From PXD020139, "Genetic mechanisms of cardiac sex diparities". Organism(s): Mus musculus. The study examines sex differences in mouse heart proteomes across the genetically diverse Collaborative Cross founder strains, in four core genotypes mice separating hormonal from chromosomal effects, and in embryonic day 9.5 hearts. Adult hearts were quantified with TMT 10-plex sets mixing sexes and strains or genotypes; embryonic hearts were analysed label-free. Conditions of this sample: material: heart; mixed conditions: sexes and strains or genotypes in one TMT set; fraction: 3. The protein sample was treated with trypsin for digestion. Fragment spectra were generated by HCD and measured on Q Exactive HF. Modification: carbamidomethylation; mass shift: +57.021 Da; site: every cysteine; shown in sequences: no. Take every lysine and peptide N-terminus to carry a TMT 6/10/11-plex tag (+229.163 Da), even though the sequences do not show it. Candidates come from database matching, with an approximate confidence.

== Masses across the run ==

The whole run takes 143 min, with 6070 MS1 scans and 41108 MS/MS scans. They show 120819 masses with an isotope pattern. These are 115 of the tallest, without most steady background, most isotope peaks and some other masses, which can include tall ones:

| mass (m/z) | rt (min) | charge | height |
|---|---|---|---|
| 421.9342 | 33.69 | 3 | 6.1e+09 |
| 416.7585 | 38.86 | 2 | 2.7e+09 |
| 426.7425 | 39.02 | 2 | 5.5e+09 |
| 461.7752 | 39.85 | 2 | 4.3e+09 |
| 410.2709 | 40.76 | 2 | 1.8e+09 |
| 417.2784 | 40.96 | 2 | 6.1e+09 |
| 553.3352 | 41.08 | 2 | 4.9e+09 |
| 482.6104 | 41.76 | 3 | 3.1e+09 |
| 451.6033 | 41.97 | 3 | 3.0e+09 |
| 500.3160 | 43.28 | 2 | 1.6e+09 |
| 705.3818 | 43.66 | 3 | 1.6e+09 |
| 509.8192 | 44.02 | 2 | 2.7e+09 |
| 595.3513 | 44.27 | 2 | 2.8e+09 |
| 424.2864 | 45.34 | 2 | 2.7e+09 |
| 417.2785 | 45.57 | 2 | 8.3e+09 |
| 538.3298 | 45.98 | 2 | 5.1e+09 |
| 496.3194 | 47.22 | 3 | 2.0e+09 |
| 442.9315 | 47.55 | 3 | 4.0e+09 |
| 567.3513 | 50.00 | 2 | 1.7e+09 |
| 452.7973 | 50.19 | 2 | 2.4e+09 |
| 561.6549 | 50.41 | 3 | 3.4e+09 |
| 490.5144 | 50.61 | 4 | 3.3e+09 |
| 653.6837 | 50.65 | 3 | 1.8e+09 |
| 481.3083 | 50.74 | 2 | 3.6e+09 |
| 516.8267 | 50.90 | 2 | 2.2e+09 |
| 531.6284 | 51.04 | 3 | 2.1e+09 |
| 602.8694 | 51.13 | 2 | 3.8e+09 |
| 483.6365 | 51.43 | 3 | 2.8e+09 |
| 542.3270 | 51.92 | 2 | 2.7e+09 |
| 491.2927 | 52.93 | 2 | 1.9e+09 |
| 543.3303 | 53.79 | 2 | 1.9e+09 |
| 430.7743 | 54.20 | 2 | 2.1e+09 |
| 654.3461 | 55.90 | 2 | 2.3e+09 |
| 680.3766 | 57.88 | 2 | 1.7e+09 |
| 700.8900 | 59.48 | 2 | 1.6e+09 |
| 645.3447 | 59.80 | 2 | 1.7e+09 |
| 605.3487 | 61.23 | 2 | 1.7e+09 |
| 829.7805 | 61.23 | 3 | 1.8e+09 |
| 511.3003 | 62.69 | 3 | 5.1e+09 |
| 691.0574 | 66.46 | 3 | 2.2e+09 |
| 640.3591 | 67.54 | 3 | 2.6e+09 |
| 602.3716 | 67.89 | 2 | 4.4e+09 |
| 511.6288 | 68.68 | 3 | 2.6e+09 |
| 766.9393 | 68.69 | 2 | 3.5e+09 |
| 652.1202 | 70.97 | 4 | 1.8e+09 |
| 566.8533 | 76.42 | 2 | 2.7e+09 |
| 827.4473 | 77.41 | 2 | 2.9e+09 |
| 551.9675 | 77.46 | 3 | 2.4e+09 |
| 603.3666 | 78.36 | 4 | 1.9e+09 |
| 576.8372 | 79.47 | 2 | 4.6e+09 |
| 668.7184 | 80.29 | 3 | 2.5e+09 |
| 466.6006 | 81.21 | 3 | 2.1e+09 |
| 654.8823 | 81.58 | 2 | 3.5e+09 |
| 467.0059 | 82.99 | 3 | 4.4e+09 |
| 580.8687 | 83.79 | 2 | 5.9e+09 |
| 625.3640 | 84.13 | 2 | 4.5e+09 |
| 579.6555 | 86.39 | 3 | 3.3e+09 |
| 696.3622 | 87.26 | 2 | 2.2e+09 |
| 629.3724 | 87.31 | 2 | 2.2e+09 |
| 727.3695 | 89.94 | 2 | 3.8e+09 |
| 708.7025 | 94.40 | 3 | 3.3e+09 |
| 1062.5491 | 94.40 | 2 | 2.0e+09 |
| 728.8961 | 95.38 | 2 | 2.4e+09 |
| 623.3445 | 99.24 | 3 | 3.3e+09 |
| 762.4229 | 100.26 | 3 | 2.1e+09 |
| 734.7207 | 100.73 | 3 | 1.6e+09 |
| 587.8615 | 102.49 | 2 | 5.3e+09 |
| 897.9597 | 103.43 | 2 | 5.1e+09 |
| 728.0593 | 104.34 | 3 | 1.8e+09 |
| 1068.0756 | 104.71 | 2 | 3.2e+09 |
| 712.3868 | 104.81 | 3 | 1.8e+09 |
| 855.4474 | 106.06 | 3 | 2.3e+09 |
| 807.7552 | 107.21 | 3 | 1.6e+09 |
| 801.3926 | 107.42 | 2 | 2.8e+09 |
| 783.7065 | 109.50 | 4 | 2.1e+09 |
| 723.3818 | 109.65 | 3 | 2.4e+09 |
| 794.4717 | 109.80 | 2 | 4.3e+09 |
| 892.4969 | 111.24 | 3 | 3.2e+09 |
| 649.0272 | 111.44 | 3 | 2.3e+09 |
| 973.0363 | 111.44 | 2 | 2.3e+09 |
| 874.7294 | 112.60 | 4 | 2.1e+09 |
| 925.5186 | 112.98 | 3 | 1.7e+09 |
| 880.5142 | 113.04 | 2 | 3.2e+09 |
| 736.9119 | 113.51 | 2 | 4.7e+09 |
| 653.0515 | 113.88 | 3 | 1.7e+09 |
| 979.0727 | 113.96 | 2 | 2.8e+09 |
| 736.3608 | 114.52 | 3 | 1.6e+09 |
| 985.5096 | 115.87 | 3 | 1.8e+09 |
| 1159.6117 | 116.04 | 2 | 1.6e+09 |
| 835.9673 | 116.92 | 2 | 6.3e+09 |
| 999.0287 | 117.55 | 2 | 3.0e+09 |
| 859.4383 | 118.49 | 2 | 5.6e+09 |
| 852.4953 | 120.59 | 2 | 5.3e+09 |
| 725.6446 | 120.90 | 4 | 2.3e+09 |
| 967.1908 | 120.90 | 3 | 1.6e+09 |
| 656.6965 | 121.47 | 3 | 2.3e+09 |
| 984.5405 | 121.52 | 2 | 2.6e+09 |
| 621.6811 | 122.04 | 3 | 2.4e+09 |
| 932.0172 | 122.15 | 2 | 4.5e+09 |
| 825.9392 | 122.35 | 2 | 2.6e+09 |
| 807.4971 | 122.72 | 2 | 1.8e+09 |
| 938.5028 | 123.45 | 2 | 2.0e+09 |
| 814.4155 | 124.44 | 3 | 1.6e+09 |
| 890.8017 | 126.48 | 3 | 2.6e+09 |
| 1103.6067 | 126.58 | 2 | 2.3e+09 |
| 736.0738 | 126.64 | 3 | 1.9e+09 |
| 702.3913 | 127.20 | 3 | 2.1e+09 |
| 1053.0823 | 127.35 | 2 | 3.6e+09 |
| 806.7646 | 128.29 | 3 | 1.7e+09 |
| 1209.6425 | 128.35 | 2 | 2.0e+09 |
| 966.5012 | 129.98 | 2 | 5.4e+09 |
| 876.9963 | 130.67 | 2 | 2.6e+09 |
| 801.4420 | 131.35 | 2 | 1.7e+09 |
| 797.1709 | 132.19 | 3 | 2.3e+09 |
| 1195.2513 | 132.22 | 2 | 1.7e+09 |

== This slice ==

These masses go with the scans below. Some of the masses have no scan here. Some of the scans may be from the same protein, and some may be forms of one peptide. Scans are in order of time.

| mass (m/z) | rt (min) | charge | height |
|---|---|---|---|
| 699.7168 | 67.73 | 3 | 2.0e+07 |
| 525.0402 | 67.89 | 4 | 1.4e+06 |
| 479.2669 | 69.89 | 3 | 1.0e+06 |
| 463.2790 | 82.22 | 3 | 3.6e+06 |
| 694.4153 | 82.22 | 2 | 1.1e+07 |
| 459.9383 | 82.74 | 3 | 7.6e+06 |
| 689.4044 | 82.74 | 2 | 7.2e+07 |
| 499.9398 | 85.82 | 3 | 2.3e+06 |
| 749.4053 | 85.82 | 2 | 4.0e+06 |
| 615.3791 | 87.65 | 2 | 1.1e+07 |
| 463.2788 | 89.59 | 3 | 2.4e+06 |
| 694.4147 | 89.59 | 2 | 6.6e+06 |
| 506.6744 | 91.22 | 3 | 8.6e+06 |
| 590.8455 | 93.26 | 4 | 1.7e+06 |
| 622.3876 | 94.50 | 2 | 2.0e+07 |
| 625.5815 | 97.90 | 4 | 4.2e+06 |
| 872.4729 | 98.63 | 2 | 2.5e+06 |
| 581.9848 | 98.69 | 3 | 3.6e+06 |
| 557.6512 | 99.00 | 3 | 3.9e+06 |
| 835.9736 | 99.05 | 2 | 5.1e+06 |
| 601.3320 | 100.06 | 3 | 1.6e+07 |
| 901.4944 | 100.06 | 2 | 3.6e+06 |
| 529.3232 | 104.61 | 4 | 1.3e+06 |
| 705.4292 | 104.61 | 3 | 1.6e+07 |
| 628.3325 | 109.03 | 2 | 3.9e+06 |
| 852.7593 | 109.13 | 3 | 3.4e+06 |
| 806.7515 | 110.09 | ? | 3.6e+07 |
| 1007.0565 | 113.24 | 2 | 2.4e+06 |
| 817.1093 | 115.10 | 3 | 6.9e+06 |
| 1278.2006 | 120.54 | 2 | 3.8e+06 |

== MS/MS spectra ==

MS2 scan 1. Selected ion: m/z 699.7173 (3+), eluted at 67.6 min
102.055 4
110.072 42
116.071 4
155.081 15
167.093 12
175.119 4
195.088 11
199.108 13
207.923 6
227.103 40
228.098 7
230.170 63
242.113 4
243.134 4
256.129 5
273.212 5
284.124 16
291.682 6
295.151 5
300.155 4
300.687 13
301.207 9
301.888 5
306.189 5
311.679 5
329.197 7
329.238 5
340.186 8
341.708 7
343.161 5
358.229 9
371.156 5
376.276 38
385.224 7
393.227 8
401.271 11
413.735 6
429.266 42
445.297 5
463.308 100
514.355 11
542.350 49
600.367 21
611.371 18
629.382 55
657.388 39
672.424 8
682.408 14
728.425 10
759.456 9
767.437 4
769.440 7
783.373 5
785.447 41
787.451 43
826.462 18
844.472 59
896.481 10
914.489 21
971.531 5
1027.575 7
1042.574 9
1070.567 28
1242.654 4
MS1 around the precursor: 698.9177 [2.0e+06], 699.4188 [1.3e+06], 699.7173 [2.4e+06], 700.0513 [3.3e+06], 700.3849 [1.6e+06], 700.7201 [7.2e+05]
Leading candidate: AGAISASGPELEGAGHSK (firm)
Fragment annotation: 376.276 = y1, 463.308 = y2, 600.367 = y3, 300.687 = y3++, 657.388 = y4, 329.197 = y4++, 728.425 = y5, 785.447 = y6, 393.227 = y6++, 914.489 = y7, 1027.575 = y8, 301.207 = b1, 358.229 = b2, 429.266 = b3, 542.350 = b4, 629.382 = b5, 787.451 = b7, 844.472 = b8, 1070.567 = b10, 445.297 = y2-H2O, 291.682 = y3-H2O++, 767.437 = y6-H2O, 896.481 = y7-H2O, 611.371 = b5-H2O, 682.408 = b6-H2O, 769.440 = b7-H2O, 826.462 = b8-H2O, 273.212 = a1, 401.271 = a3, 514.355 = a4, 759.456 = a7, 1042.574 = a10, 155.081 = internal GP, 167.093 = internal GH-CO, 195.088 = internal GH, 199.108 = internal PE-CO, 227.103 = internal PE, 242.113 = internal SGP, 243.134 = internal EL, 284.124 = internal GPE, 300.155 = internal LEG, 340.186 = internal PEL, 371.156 = internal SGPE, 102.055 = immonium E, 110.072 = immonium H, 230.170 = cleaved tag

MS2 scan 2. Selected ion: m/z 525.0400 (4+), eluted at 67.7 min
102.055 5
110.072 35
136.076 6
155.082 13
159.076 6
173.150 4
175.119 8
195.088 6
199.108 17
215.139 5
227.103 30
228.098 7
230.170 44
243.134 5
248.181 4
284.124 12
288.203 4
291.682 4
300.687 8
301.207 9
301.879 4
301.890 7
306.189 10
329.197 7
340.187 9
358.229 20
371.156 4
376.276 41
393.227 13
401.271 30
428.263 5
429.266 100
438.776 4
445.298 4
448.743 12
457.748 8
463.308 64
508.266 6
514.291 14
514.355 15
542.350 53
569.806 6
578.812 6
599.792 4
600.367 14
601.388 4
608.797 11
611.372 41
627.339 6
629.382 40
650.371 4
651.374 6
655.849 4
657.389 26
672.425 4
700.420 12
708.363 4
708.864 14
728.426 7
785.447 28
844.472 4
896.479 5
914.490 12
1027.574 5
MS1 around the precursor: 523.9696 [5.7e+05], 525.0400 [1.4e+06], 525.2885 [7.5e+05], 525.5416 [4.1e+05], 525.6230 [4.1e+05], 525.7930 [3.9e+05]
Same neutral mass as scan 1, in a different charge state and at about the same time. Shared peaks include that scan's y3++, y4, y4++, y5, y6, y6++, y7 and y8.
Leading candidate: AGAISASGPELEGAGHSK (firm)
Fragment annotation: 376.276 = y1, 463.308 = y2, 600.367 = y3, 300.687 = y3++, 657.389 = y4, 329.197 = y4++, 728.426 = y5, 785.447 = y6, 393.227 = y6++, 914.490 = y7, 457.748 = y7++, 1027.574 = y8, 514.291 = y8++, 578.812 = y9++, 627.339 = y10++, 655.849 = y11++, 301.207 = b1, 358.229 = b2, 429.266 = b3, 542.350 = b4, 629.382 = b5, 700.420 = b6, 844.472 = b8, 445.298 = y2-H2O, 291.682 = y3-H2O++, 896.479 = y7-H2O, 448.743 = y7-H2O++, 569.806 = y9-H2O++, 611.372 = b5-H2O, 401.271 = a3, 514.355 = a4, 601.388 = a5, 672.425 = a6, 155.082 = internal GP, 159.076 = internal SA, 195.088 = internal GH, 199.108 = internal PE-CO, 215.139 = internal EL-CO, 227.103 = internal PE, 243.134 = internal EL, 284.124 = internal GPE, 340.187 = internal PEL, 371.156 = internal SGPE, 102.055 = immonium E, 110.072 = immonium H, 230.170 = cleaved tag

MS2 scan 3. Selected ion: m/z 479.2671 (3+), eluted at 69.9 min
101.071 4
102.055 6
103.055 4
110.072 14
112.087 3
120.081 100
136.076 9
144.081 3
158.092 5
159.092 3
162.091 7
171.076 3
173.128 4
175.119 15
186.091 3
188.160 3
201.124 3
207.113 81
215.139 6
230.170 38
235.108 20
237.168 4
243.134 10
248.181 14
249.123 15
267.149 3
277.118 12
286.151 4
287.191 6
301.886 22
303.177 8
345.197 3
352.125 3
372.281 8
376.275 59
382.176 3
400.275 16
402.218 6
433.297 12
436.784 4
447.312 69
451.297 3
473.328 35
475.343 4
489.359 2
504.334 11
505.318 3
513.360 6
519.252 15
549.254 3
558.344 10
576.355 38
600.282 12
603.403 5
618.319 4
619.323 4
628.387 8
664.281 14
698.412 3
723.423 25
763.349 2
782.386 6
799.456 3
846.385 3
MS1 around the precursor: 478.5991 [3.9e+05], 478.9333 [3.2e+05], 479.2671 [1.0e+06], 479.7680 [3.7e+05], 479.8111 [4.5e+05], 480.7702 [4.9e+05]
Leading candidate: GDM(+15.99)DVTVPK (firm)
Fragment annotation: 376.275 = y1, 473.328 = y2, 237.168 = y2++, 287.191 = b1, 402.218 = b2, 549.254 = b3, 664.281 = b4, 763.349 = b5, 600.282 = b4-CH4SO, 846.385 = b6-H2O, 230.170 = cleaved tag

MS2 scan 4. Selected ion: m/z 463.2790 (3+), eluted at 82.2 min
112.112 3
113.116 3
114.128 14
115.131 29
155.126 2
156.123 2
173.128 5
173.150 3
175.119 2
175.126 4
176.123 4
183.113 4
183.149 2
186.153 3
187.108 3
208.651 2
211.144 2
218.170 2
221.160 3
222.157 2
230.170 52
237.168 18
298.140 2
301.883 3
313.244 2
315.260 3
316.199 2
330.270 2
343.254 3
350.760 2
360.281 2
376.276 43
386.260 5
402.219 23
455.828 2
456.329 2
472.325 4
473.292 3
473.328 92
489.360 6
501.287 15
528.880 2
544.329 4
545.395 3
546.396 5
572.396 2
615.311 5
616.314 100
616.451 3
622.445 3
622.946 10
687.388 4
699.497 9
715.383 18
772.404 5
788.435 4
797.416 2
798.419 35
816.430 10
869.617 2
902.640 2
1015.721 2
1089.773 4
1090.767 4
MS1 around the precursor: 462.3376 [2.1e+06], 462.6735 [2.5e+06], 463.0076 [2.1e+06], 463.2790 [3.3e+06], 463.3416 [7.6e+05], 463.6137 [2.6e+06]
Leading candidate: GDVDVTVPK (firm)
Fragment annotation: 376.276 = y1, 473.328 = y2, 237.168 = y2++, 572.396 = y3, 402.219 = b2, 501.287 = b3, 616.314 = b4, 715.383 = b5, 816.430 = b6, 798.419 = b6-H2O, 473.292 = a3, 687.388 = a5, 788.435 = a6, 230.170 = cleaved tag

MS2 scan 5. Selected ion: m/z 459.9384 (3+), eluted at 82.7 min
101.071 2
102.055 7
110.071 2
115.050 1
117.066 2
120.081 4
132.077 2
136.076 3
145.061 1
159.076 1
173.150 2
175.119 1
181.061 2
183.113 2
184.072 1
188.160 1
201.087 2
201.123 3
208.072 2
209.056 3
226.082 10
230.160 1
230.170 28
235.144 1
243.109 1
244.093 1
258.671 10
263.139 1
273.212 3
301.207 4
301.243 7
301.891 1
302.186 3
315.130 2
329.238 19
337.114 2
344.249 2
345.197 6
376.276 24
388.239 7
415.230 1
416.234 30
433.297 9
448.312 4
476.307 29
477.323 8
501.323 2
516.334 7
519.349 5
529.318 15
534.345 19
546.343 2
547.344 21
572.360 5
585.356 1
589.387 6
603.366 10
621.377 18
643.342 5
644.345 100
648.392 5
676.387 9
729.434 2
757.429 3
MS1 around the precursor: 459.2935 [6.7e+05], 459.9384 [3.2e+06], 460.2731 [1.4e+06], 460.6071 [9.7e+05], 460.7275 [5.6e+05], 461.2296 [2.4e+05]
Leading candidate: ADLDISGTK (firm)
Fragment annotation: 376.276 = y1, 477.323 = y2, 534.345 = y3, 621.377 = y4, 301.207 = b1, 416.234 = b2, 529.318 = b3, 644.345 = b4, 757.429 = b5, 230.160 = y2-H2O++, 516.334 = y3-H2O, 258.671 = y3-H2O++, 603.366 = y4-H2O, 302.186 = y4-H2O++, 273.212 = a1, 388.239 = a2, 501.323 = a3, 729.434 = a5, 117.066 = internal SG-CO, 145.061 = internal SG, 159.076 = internal GT, 183.113 = internal IS-H2O, 201.123 = internal IS, 230.170 = cleaved tag

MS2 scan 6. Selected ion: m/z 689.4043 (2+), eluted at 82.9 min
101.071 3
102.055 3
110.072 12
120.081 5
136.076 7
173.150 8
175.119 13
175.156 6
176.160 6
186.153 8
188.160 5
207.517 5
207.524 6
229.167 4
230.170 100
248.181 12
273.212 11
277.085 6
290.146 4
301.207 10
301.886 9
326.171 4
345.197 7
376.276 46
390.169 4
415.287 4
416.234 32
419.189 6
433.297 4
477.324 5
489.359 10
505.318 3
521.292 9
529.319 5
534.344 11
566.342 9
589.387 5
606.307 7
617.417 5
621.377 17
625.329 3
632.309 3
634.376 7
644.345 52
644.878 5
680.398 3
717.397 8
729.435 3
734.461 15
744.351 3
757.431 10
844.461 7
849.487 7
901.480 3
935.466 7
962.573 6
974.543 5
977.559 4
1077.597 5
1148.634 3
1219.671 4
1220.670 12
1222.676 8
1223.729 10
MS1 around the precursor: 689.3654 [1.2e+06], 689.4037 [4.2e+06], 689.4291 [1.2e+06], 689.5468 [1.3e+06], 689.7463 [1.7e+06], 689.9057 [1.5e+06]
The same neutral mass as scan 5, at another charge and at about the same time. Recurring here: that scan's b2, b3, b4, b5, y1, y2, y3 and y4.
Leading candidate: ADLDISGTK (firm)
Fragment annotation: 376.276 = y1, 477.324 = y2, 534.344 = y3, 621.377 = y4, 734.461 = y5, 849.487 = y6, 962.573 = y7, 1077.597 = y8, 301.207 = b1, 416.234 = b2, 529.319 = b3, 644.345 = b4, 757.431 = b5, 844.461 = b6, 901.480 = b7, 273.212 = a1, 729.435 = a5, 680.398 = parent-H2O++, 230.170 = cleaved tag
Likely also present: AGYIPIDEDR (2+), giving 175.119 = y1, 290.146 = y2, 419.189 = y3, 521.292 = b3, 634.376 = b4, 744.351 = y6

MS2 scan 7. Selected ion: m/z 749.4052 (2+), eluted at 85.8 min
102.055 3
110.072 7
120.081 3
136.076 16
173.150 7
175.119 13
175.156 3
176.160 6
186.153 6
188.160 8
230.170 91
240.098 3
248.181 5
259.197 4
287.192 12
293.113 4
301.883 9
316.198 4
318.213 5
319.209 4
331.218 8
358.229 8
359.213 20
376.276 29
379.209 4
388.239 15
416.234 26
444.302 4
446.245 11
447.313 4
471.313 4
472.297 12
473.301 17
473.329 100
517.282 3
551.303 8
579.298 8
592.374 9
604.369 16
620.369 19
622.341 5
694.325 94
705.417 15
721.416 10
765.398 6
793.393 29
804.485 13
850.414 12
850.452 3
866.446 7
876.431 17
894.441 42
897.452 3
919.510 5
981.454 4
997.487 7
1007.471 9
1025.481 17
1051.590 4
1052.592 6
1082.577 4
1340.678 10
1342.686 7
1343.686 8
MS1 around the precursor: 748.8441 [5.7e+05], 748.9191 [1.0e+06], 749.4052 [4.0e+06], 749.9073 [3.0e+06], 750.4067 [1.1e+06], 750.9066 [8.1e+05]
Leading candidate: GEYDVTMPK (firm)
Fragment annotation: 376.276 = y1, 473.329 = y2, 604.369 = y3, 705.417 = y4, 804.485 = y5, 919.510 = y6, 1082.577 = y7, 287.192 = b1, 416.234 = b2, 579.298 = b3, 694.325 = b4, 793.393 = b5, 894.441 = b6, 1025.481 = b7, 876.431 = b6-H2O, 1007.471 = b7-H2O, 259.197 = a1, 388.239 = a2, 551.303 = a3, 765.398 = a5, 866.446 = a6, 997.487 = a7, 293.113 = internal EY, 102.055 = immonium E, 136.076 = immonium Y, 230.170 = cleaved tag

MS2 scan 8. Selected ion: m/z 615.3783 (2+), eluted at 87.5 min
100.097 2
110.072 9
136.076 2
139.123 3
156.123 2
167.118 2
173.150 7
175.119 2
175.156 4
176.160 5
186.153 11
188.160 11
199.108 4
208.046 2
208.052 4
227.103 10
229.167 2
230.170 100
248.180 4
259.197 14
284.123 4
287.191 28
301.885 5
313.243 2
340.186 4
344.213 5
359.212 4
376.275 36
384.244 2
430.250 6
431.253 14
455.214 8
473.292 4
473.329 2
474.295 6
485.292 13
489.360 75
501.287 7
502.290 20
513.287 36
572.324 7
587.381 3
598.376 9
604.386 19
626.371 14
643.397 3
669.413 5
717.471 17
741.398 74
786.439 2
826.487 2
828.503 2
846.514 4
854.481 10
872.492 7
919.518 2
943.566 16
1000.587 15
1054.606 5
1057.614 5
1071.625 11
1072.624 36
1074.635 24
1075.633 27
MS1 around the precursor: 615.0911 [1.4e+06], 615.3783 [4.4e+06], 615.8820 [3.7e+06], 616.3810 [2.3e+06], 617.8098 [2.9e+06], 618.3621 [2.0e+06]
Leading candidate: GPELDLK (firm)
Fragment annotation: 376.275 = y1, 489.360 = y2, 604.386 = y3, 717.471 = y4, 846.514 = y5, 943.566 = y6, 287.191 = b1, 384.244 = b2, 513.287 = b3, 626.371 = b4, 741.398 = b5, 854.481 = b6, 828.503 = y5-H2O, 259.197 = a1, 485.292 = a3, 598.376 = a4, 826.487 = a6, 199.108 = internal PE-CO, 227.103 = internal PE, 340.186 = internal PEL, 455.214 = internal PELD, 230.170 = cleaved tag

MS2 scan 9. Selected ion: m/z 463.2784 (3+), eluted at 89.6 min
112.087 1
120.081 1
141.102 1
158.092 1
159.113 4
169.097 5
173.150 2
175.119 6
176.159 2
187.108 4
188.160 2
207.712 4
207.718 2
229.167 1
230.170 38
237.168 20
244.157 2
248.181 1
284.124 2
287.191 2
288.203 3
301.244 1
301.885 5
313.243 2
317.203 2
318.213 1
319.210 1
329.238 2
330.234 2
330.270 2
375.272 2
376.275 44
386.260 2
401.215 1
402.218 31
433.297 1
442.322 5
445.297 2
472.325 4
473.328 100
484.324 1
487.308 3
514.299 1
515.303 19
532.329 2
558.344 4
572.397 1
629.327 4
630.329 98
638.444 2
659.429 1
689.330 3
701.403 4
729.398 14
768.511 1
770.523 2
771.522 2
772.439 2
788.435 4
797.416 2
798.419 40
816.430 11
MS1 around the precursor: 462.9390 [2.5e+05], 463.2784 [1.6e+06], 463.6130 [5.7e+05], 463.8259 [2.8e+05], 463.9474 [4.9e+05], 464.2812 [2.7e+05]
Leading candidate: GDIDVSVPK (firm)
Fragment annotation: 376.275 = y1, 473.328 = y2, 237.168 = y2++, 572.397 = y3, 659.429 = y4, 287.191 = b1, 402.218 = b2, 515.303 = b3, 630.329 = b4, 729.398 = b5, 816.430 = b6, 798.419 = b6-H2O, 487.308 = a3, 701.403 = a5, 788.435 = a6, 159.113 = internal VS-CO, 169.097 = internal VS-H2O, 187.108 = internal VS, 230.170 = cleaved tag

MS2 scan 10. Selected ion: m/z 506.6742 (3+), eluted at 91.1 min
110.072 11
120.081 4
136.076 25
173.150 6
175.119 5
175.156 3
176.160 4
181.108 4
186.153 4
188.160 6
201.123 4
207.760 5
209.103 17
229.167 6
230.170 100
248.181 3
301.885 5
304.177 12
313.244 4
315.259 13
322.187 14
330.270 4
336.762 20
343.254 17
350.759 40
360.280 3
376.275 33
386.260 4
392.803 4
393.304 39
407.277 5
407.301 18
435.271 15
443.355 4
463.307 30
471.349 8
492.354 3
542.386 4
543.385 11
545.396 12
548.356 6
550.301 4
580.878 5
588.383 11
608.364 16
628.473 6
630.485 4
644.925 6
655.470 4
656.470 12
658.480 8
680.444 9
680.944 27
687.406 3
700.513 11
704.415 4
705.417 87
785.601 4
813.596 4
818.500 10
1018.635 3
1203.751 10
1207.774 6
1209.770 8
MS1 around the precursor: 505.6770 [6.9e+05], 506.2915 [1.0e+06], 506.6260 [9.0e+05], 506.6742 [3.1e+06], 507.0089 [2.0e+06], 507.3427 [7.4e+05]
Leading candidate: IKIPTMK (good)
Fragment annotation: 376.275 = y1, 608.364 = y3, 705.417 = y4, 818.500 = y5, 588.383 = y6++, 343.254 = b1, 700.513 = b2, 350.759 = b2++, 813.596 = b3, 407.301 = b3++, 687.406 = y4-H2O, 315.259 = a1, 785.601 = a3, 230.170 = cleaved tag

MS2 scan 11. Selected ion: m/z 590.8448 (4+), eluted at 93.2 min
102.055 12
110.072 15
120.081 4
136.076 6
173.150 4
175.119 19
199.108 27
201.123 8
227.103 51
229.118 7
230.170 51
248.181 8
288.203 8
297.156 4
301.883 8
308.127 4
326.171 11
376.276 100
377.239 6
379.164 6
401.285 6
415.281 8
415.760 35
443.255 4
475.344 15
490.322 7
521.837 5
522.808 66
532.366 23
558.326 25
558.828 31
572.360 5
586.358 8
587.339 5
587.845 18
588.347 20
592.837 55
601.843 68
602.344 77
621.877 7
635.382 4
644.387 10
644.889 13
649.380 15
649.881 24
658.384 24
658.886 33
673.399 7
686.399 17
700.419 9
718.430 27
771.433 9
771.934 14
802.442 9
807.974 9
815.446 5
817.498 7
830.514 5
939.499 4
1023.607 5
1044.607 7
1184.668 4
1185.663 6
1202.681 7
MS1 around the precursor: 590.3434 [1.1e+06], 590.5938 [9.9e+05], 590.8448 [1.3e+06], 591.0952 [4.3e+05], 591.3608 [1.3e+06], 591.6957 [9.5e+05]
Leading candidate: GKADVDASLPEVEGGVK as its M+2 isotope (firm)
Fragment annotation: 376.276 = y1, 475.344 = y2, 532.366 = y3, 718.430 = y5, 817.498 = y6, 830.514 = b4, 415.760 = b4++, 1044.607 = b6, 522.808 = b6++, 558.326 = b7++, 1202.681 = b8, 601.843 = b8++, 658.384 = b9++, 771.433 = b11++, 572.360 = y4-NH3, 700.419 = y5-H2O, 1184.668 = b8-H2O, 592.837 = b8-H2O++, 649.380 = b9-H2O++, 199.108 = internal PE-CO, 201.123 = internal SL, 227.103 = internal PE, 229.118 = internal EV, 326.171 = internal PEV, 102.055 = immonium E, 230.170 = cleaved tag, 558.828 = b7++ iso1, 602.344 = b8++ iso1, 649.881 = b9-H2O++ iso1, 658.886 = b9++ iso1, 771.934 = b11++ iso1, 1185.663 = b8-H2O iso1

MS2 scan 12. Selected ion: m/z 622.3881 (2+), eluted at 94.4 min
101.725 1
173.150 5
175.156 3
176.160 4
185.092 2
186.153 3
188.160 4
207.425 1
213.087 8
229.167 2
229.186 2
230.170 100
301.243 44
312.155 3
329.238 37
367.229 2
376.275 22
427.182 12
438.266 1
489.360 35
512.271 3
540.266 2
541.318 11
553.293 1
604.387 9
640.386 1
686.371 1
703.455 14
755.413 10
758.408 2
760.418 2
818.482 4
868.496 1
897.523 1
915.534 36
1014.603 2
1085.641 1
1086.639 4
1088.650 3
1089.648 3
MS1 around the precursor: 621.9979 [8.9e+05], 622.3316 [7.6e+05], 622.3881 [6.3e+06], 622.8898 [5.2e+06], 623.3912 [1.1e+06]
Leading candidate: VPDVDIK (firm)
Fragment annotation: 376.275 = y1, 489.360 = y2, 604.387 = y3, 703.455 = y4, 818.482 = y5, 915.534 = y6, 329.238 = b1, 541.318 = b3, 640.386 = b4, 755.413 = b5, 868.496 = b6, 897.523 = y6-H2O, 301.243 = a1, 185.092 = internal PD-CO, 213.087 = internal PD, 312.155 = internal PDV, 427.182 = internal PDVD, 540.266 = internal PDVDI, 230.170 = cleaved tag

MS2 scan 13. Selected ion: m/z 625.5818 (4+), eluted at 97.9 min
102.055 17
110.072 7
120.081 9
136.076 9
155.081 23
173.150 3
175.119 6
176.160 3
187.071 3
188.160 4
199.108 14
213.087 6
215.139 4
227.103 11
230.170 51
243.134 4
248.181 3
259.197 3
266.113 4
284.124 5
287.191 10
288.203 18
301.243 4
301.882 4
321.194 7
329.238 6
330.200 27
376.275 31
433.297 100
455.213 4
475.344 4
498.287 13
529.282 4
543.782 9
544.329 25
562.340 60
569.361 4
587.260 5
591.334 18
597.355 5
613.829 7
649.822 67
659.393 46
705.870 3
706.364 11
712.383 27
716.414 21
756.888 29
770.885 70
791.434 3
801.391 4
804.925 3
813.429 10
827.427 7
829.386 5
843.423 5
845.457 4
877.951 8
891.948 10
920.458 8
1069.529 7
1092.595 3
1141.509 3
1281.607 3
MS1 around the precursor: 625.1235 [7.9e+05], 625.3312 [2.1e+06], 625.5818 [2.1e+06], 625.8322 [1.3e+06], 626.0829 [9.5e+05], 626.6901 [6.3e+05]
Leading candidate: GPNVDMSRPDIEIEGPEGK as its M+1 isotope (firm)
Fragment annotation: 376.275 = y1, 433.297 = y2, 562.340 = y3, 659.393 = y4, 330.200 = y4++, 716.414 = y5, 845.457 = y6, 287.191 = b1, 498.287 = b3, 597.355 = b4, 712.383 = b5, 843.423 = b6, 543.782 = b8++, 649.822 = b10++, 706.364 = b11++, 770.885 = b12++, 827.427 = b13++, 891.948 = b14++, 920.458 = b15++, 544.329 = y3-H2O, 321.194 = y4-H2O++, 1069.529 = b8-NH3, 1281.607 = b10-NH3, 259.197 = a1, 569.361 = a4, 155.081 = internal GP, 187.071 = internal EG, 199.108 = internal PE-CO, 213.087 = internal PD, 215.139 = internal IE-CO, 227.103 = internal PE, 243.134 = internal IE, 266.113 = internal EGP-H2O, 284.124 = internal EGP, 455.213 = internal PDIE, 102.055 = immonium E, 230.170 = cleaved tag

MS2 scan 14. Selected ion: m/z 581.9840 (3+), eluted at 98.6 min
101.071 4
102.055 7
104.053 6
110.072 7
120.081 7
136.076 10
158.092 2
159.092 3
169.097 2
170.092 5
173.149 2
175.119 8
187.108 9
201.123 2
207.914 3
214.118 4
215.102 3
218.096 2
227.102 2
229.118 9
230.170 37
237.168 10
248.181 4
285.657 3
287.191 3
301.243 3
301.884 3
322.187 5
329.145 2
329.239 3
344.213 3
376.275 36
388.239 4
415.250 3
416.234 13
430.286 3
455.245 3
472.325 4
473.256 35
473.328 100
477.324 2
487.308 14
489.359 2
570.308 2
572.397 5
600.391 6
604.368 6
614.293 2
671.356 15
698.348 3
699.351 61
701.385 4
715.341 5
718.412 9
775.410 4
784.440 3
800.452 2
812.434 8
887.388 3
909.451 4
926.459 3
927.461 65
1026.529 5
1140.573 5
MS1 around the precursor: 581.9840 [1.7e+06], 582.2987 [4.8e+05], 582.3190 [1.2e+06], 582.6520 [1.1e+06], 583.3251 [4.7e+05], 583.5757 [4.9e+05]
Leading candidate: GEGPELDVNMPK (firm)
Fragment annotation: 376.275 = y1, 473.328 = y2, 237.168 = y2++, 604.368 = y3, 718.412 = y4, 287.191 = b1, 416.234 = b2, 473.256 = b3, 570.308 = b4, 699.351 = b5, 812.434 = b6, 927.461 = b7, 1026.529 = b8, 1140.573 = b9, 701.385 = y4-NH3, 800.452 = y5-NH3, 455.245 = b3-H2O, 909.451 = b7-H2O, 388.239 = a2, 671.356 = a5, 784.440 = a6, 187.108 = internal DV-CO, 201.123 = internal LD-CO, 214.118 = internal VN, 215.102 = internal DV, 227.102 = internal PE, 229.118 = internal LD, 329.145 = internal DVN, 102.055 = immonium E, 104.053 = immonium M, 230.170 = cleaved tag

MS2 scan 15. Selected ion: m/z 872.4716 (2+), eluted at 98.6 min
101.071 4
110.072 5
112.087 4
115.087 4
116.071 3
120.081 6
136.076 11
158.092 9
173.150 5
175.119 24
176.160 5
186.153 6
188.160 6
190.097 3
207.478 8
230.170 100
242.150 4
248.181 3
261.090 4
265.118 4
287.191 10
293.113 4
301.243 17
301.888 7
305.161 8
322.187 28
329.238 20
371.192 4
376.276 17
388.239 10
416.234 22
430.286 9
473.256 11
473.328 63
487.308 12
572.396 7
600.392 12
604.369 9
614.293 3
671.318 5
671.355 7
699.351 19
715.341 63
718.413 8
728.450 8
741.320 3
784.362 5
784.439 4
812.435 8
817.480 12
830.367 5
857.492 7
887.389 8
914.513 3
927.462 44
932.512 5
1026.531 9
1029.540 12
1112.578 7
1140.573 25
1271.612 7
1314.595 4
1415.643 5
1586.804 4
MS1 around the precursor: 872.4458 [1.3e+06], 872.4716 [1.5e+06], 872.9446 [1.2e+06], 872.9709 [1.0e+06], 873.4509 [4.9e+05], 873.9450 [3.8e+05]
The same neutral mass as scan 14, in a different charge state and at about the same time. Recurring here: scan 14's b6, b7, b8, b9, y1, y2, y3 and y4.
Leading candidate: GEGPELDVNMPK (firm)
Fragment annotation: 376.276 = y1, 473.328 = y2, 604.369 = y3, 718.413 = y4, 817.480 = y5, 932.512 = y6, 287.191 = b1, 416.234 = b2, 473.256 = b3, 699.351 = b5, 812.435 = b6, 927.462 = b7, 1026.531 = b8, 1140.573 = b9, 1271.612 = b10, 388.239 = a2, 671.355 = a5, 784.439 = a6, 1112.578 = a9, 230.170 = cleaved tag

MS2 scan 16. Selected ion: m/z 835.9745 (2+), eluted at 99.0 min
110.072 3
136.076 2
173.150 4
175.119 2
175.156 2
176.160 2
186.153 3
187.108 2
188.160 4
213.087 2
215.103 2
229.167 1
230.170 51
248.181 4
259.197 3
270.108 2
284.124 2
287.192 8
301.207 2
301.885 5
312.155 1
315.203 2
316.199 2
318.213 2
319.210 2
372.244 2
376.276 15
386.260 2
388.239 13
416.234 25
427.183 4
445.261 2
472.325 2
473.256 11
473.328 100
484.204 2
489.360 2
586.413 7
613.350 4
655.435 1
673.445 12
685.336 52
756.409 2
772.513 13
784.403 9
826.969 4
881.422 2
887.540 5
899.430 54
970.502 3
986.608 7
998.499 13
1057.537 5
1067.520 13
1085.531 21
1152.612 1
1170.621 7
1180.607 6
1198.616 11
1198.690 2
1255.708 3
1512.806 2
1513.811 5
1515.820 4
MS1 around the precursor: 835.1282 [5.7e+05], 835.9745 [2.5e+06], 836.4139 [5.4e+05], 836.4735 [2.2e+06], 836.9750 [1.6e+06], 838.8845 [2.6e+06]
Leading candidate: GEGPDVDVSLPK (firm)
Fragment annotation: 376.276 = y1, 473.328 = y2, 586.413 = y3, 673.445 = y4, 772.513 = y5, 887.540 = y6, 986.608 = y7, 1198.690 = y9, 1255.708 = y10, 287.192 = b1, 416.234 = b2, 473.256 = b3, 685.336 = b5, 784.403 = b6, 899.430 = b7, 998.499 = b8, 1085.531 = b9, 1198.616 = b10, 655.435 = y4-H2O, 881.422 = b7-H2O, 1067.520 = b9-H2O, 1180.607 = b10-H2O, 259.197 = a1, 388.239 = a2, 445.261 = a3, 756.409 = a6, 970.502 = a8, 1057.537 = a9, 1170.621 = a10, 826.969 = parent-H2O++, 187.108 = internal VS, 213.087 = internal PD, 215.103 = internal DV, 270.108 = internal GPD, 284.124 = internal EGP, 312.155 = internal PDV, 427.183 = internal PDVD, 230.170 = cleaved tag

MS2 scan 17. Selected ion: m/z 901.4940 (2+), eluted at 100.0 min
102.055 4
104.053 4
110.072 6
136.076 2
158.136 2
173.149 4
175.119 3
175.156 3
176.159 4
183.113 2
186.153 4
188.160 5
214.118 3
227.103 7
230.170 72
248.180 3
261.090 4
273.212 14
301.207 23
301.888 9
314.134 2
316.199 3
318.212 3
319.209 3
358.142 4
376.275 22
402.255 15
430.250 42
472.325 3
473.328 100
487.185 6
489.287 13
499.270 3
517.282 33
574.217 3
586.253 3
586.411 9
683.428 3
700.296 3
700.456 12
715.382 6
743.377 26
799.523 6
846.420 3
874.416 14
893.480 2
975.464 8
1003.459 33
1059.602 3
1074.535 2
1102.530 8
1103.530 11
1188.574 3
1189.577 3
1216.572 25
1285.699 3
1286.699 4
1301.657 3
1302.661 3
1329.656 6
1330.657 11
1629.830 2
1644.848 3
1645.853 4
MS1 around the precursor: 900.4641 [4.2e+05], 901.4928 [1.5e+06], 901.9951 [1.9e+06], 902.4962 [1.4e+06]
Leading candidate: AESPEMEVNLPK (firm)
Fragment annotation: 376.275 = y1, 473.328 = y2, 586.411 = y3, 700.456 = y4, 799.523 = y5, 1059.602 = y7, 1285.699 = y9, 301.207 = b1, 430.250 = b2, 517.282 = b3, 743.377 = b5, 874.416 = b6, 1003.459 = b7, 1102.530 = b8, 1216.572 = b9, 1329.656 = b10, 683.428 = y4-NH3, 499.270 = b3-H2O, 273.212 = a1, 402.255 = a2, 489.287 = a3, 715.382 = a5, 846.420 = a6, 975.464 = a7, 1074.535 = a8, 1188.574 = a9, 1301.657 = a10, 214.118 = internal VN, 227.103 = internal PE, 261.090 = internal EM, 314.134 = internal ESP, 358.142 = internal PEM, 487.185 = internal PEME, 586.253 = internal PEMEV, 700.296 = internal PEMEVN, 102.055 = immonium E, 104.053 = immonium M, 230.170 = cleaved tag, 1103.530 = b8 iso1, 1189.577 = a9 iso1, 1286.699 = y9 iso1, 1302.661 = a10 iso1

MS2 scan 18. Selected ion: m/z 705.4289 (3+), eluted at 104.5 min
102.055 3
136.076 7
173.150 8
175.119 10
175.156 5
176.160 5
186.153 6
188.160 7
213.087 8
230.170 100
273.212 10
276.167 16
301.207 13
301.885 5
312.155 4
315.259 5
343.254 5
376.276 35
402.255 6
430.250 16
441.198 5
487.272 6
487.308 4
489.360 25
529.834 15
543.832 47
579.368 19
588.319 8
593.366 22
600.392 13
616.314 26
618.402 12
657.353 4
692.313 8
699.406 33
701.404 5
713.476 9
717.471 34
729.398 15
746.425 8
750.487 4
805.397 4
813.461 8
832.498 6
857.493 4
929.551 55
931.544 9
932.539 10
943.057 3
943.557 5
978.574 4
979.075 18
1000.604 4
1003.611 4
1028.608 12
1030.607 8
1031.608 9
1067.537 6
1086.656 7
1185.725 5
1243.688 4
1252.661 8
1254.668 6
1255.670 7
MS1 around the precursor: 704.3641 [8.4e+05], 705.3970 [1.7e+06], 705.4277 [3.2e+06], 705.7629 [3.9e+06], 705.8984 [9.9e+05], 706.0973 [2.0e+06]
Leading candidate: AEGEIKVPDVELK (firm)
Fragment annotation: 376.276 = y1, 489.360 = y2, 618.402 = y3, 717.471 = y4, 832.498 = y5, 929.551 = y6, 301.207 = b1, 430.250 = b2, 487.272 = b3, 616.314 = b4, 729.398 = b5, 1086.656 = b6, 543.832 = b6++, 1185.725 = b7, 593.366 = b7++, 699.406 = b9++, 813.461 = b11++, 600.392 = y3-H2O, 273.212 = a1, 402.255 = a2, 588.319 = a4, 701.404 = a5, 213.087 = internal PD, 312.155 = internal VPD, 441.198 = internal PDVE, 102.055 = immonium E, 230.170 = cleaved tag

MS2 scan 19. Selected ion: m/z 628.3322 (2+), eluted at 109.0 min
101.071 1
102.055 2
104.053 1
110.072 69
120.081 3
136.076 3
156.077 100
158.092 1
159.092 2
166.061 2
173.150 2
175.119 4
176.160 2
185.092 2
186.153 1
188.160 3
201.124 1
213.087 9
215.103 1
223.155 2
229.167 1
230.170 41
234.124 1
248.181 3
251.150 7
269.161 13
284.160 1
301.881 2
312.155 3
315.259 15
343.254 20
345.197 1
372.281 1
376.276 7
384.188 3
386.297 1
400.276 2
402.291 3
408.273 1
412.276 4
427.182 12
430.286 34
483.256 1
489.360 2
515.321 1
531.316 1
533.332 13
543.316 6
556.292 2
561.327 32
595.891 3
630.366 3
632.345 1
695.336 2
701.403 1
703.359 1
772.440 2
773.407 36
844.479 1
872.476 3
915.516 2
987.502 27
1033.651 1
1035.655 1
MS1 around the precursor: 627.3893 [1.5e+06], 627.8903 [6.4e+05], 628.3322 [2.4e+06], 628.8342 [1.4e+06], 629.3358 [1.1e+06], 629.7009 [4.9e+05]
Leading candidate: ISMPDVDLH (firm)
Fragment annotation: 156.077 = y1, 269.161 = y2, 384.188 = y3, 483.256 = y4, 695.336 = y6, 343.254 = b1, 430.286 = b2, 561.327 = b3, 773.407 = b5, 872.476 = b6, 987.502 = b7, 251.150 = y2-H2O, 412.276 = b2-H2O, 543.316 = b3-H2O, 315.259 = a1, 402.291 = a2, 533.332 = a3, 844.479 = a6, 185.092 = internal PD-CO, 213.087 = internal PD, 215.103 = internal DV, 312.155 = internal PDV, 427.182 = internal PDVD, 104.053 = immonium M, 110.072 = immonium H, 230.170 = cleaved tag

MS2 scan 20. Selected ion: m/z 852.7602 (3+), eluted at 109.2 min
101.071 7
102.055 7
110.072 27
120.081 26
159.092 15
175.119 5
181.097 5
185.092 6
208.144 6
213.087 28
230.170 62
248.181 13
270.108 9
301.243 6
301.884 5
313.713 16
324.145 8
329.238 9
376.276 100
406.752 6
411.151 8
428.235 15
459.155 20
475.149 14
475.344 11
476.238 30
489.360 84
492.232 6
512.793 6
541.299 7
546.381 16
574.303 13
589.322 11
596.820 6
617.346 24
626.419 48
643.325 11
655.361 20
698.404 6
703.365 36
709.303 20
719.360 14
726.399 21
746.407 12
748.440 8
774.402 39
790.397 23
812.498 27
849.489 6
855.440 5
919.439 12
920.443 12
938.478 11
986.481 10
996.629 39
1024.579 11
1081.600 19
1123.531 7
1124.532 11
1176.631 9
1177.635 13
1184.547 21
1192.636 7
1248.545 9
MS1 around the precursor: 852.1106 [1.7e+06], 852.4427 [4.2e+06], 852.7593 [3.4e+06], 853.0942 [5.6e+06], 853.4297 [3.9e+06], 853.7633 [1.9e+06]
Leading candidate: MDINAPDM(+15.99)DVQGPDWHLK (firm)
Fragment annotation: 376.276 = y1, 489.360 = y2, 626.419 = y3, 313.713 = y3++, 812.498 = y4, 406.752 = y4++, 1024.579 = y6, 512.793 = y6++, 1081.600 = y7, 541.299 = y7++, 476.238 = b2, 589.322 = b3, 703.365 = b4, 774.402 = b5, 986.481 = b7, 1248.545 = b9, 1192.636 = y8-NH3, 596.820 = y8-NH3++, 1184.547 = b9-CH4SO, 746.407 = a5, 185.092 = internal PD-CO, 213.087 = internal PD, 270.108 = internal GPD, 324.145 = internal WH, 475.149 = internal PDM(+15.99)D, 101.071 = immonium Q, 110.072 = immonium H, 159.092 = immonium W, 230.170 = cleaved tag

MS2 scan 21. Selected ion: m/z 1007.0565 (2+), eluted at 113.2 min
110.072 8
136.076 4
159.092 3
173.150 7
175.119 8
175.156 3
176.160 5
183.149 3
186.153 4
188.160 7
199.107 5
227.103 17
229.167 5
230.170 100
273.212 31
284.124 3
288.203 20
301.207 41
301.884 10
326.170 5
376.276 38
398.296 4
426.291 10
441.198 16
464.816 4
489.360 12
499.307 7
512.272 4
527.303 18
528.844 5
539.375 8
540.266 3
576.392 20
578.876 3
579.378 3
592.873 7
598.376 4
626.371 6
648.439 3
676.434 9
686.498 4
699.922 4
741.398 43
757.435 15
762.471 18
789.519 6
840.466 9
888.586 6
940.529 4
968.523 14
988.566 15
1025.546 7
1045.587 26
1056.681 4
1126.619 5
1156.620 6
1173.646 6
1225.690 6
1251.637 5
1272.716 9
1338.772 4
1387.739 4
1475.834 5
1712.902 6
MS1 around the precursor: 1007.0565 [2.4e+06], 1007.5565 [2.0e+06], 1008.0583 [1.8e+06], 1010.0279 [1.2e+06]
Leading candidate: APEVDVQGPEWSLK (firm)
Fragment annotation: 376.276 = y1, 489.360 = y2, 576.392 = y3, 762.471 = y4, 988.566 = y6, 1045.587 = y7, 1173.646 = y8, 1272.716 = y9, 1387.739 = y10, 1712.902 = y13, 301.207 = b1, 527.303 = b3, 626.371 = b4, 741.398 = b5, 840.466 = b6, 968.523 = b7, 1025.546 = b8, 1251.637 = b10, 1156.620 = y8-NH3, 273.212 = a1, 499.307 = a3, 598.376 = a4, 940.529 = a7, 199.107 = internal PE-CO, 227.103 = internal PE, 284.124 = internal GPE, 326.170 = internal PEV, 441.198 = internal PEVD, 540.266 = internal PEVDV, 159.092 = immonium W, 230.170 = cleaved tag

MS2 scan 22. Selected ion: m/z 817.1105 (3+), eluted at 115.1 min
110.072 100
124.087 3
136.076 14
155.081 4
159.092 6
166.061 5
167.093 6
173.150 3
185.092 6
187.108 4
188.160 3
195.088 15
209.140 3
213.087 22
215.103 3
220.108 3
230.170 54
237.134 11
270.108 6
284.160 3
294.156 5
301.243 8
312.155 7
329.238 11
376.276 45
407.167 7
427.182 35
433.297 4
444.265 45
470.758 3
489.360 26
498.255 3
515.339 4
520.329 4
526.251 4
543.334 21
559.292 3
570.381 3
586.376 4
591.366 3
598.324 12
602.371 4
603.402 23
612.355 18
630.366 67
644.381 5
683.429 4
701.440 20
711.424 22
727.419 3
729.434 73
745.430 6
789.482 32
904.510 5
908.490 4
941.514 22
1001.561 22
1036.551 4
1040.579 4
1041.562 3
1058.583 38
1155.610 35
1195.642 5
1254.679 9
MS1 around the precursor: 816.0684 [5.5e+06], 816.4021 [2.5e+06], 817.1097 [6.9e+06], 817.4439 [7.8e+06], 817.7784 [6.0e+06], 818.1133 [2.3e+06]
Leading candidate: VDVSVPDVDVHGPDWNLK (firm)
Fragment annotation: 376.276 = y1, 489.360 = y2, 603.402 = y3, 789.482 = y4, 904.510 = y5, 1001.561 = y6, 1058.583 = y7, 1195.642 = y8, 598.324 = y8++, 329.238 = b1, 444.265 = b2, 543.334 = b3, 630.366 = b4, 729.434 = b5, 941.514 = b7, 1040.579 = b8, 1155.610 = b9, 1254.679 = b10, 586.376 = y3-NH3, 1041.562 = y7-NH3, 612.355 = b4-H2O, 711.424 = b5-H2O, 301.243 = a1, 515.339 = a3, 602.371 = a4, 701.440 = a5, 155.081 = internal GP, 167.093 = internal HG-CO, 185.092 = internal PD-CO, 187.108 = internal VS, 195.088 = internal HG, 209.140 = internal VH-CO, 213.087 = internal PD, 215.103 = internal DV, 237.134 = internal VH, 270.108 = internal GPD, 284.160 = internal SVP, 294.156 = internal VHG, 312.155 = internal VPD, 407.167 = internal HGPD, 427.182 = internal PDVD, 526.251 = internal PDVDV, 110.072 = immonium H, 159.092 = immonium W, 230.170 = cleaved tag

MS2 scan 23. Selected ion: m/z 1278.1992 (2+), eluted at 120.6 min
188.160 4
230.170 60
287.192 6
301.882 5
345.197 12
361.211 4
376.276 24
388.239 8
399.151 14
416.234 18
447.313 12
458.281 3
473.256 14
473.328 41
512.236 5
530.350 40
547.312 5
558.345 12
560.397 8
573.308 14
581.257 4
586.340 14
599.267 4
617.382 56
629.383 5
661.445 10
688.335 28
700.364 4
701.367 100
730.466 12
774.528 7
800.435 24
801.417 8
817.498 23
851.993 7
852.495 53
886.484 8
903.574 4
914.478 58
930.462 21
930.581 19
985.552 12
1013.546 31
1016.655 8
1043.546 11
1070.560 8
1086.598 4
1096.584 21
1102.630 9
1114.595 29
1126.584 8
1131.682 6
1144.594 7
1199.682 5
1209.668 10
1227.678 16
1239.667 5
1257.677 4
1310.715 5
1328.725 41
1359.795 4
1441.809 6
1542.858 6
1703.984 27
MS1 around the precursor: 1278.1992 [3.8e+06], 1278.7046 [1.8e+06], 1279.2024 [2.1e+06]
Leading candidate: GEGLDVNVTLPEGDISISGPK (firm)
Fragment annotation: 376.276 = y1, 473.328 = y2, 530.350 = y3, 617.382 = y4, 730.466 = y5, 817.498 = y6, 930.581 = y7, 1102.630 = y9, 1328.725 = y11, 1441.809 = y12, 1542.858 = y13, 287.192 = b1, 416.234 = b2, 473.256 = b3, 586.340 = b4, 701.367 = b5, 800.435 = b6, 914.478 = b7, 1013.546 = b8, 1114.595 = b9, 1227.678 = b10, 1310.715 = y11-H2O, 1096.584 = b9-H2O, 1209.668 = b10-H2O, 388.239 = a2, 558.345 = a4, 886.484 = a7, 985.552 = a8, 1086.598 = a9, 1199.682 = a10, 399.151 = internal PEGD, 512.236 = internal PEGDI, 599.267 = internal PEGDIS, 230.170 = cleaved tag

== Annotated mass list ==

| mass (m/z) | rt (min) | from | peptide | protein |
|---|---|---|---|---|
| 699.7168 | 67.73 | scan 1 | AGAISASGPELEGAGHSK | Ahnak |
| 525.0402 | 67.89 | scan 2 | AGAISASGPELEGAGHSK | Ahnak |
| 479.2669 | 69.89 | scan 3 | GDM(+15.99)DVTVPK | Ahnak |
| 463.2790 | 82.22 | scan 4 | GDVDVTVPK | Ahnak |
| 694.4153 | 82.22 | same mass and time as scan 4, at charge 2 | GDVDVTVPK | Ahnak |
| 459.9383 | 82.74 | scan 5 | ADLDISGTK | Ahnak |
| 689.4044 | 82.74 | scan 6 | ADLDISGTK | Ahnak |
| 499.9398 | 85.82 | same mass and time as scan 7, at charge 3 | GEYDVTMPK | Ahnak |
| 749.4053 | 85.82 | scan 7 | GEYDVTMPK | Ahnak |
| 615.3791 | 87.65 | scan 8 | GPELDLK | Ahnak |
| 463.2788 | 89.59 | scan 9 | GDIDVSVPK | Ahnak |
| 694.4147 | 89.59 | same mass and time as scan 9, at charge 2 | GDIDVSVPK | Ahnak |
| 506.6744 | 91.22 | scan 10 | IKIPTMK | Ahnak |
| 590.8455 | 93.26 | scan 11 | GKADVDASLPEVEGGVK as its M+2 isotope | Ahnak |
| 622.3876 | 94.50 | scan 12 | VPDVDIK | Ahnak |
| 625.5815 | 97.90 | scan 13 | GPNVDMSRPDIEIEGPEGK as its M+1 isotope | Ahnak |
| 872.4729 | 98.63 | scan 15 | GEGPELDVNMPK | Ahnak |
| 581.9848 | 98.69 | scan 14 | GEGPELDVNMPK | Ahnak |
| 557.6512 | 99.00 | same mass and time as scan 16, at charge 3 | GEGPDVDVSLPK | Ahnak |
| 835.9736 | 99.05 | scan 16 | GEGPDVDVSLPK | Ahnak |
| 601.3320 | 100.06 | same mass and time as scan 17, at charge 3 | AESPEMEVNLPK | Ahnak |
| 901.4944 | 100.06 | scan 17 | AESPEMEVNLPK | Ahnak |
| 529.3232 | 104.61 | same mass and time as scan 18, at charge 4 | AEGEIKVPDVELK | Ahnak |
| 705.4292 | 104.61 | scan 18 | AEGEIKVPDVELK | Ahnak |
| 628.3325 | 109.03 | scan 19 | ISMPDVDLH | Ahnak |
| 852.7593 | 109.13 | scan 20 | MDINAPDM(+15.99)DVQGPDWHLK | Ahnak |
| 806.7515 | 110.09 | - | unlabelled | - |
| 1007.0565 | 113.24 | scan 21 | APEVDVQGPEWSLK | Ahnak |
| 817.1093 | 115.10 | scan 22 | VDVSVPDVDVHGPDWNLK | Ahnak |
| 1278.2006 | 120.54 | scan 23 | GEGLDVNVTLPEGDISISGPK | Ahnak |

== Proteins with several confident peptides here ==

- Scans 1, 2, 3, 4, 5, 6, 7, 8, 9, 10, 11, 12, 13, 14, 15, 16, 17, 18, 19, 20, 21, 22 and 23: 20 peptides of AHNAK nucleoprotein (Ahnak, E9Q616). These scans cover residues 228-245, 306-312, 644-664, 698-706, 775-783, 842-854, 891-902, 961-969, 979-996, 1012-1023, 1111-1124, 1140-1151, 1210-1218, 1225-1231, 1359-1376, 1460-1476, 2117-2125, 2312-2320, 2327-2333 and 2401-2419 of its 5656 residues.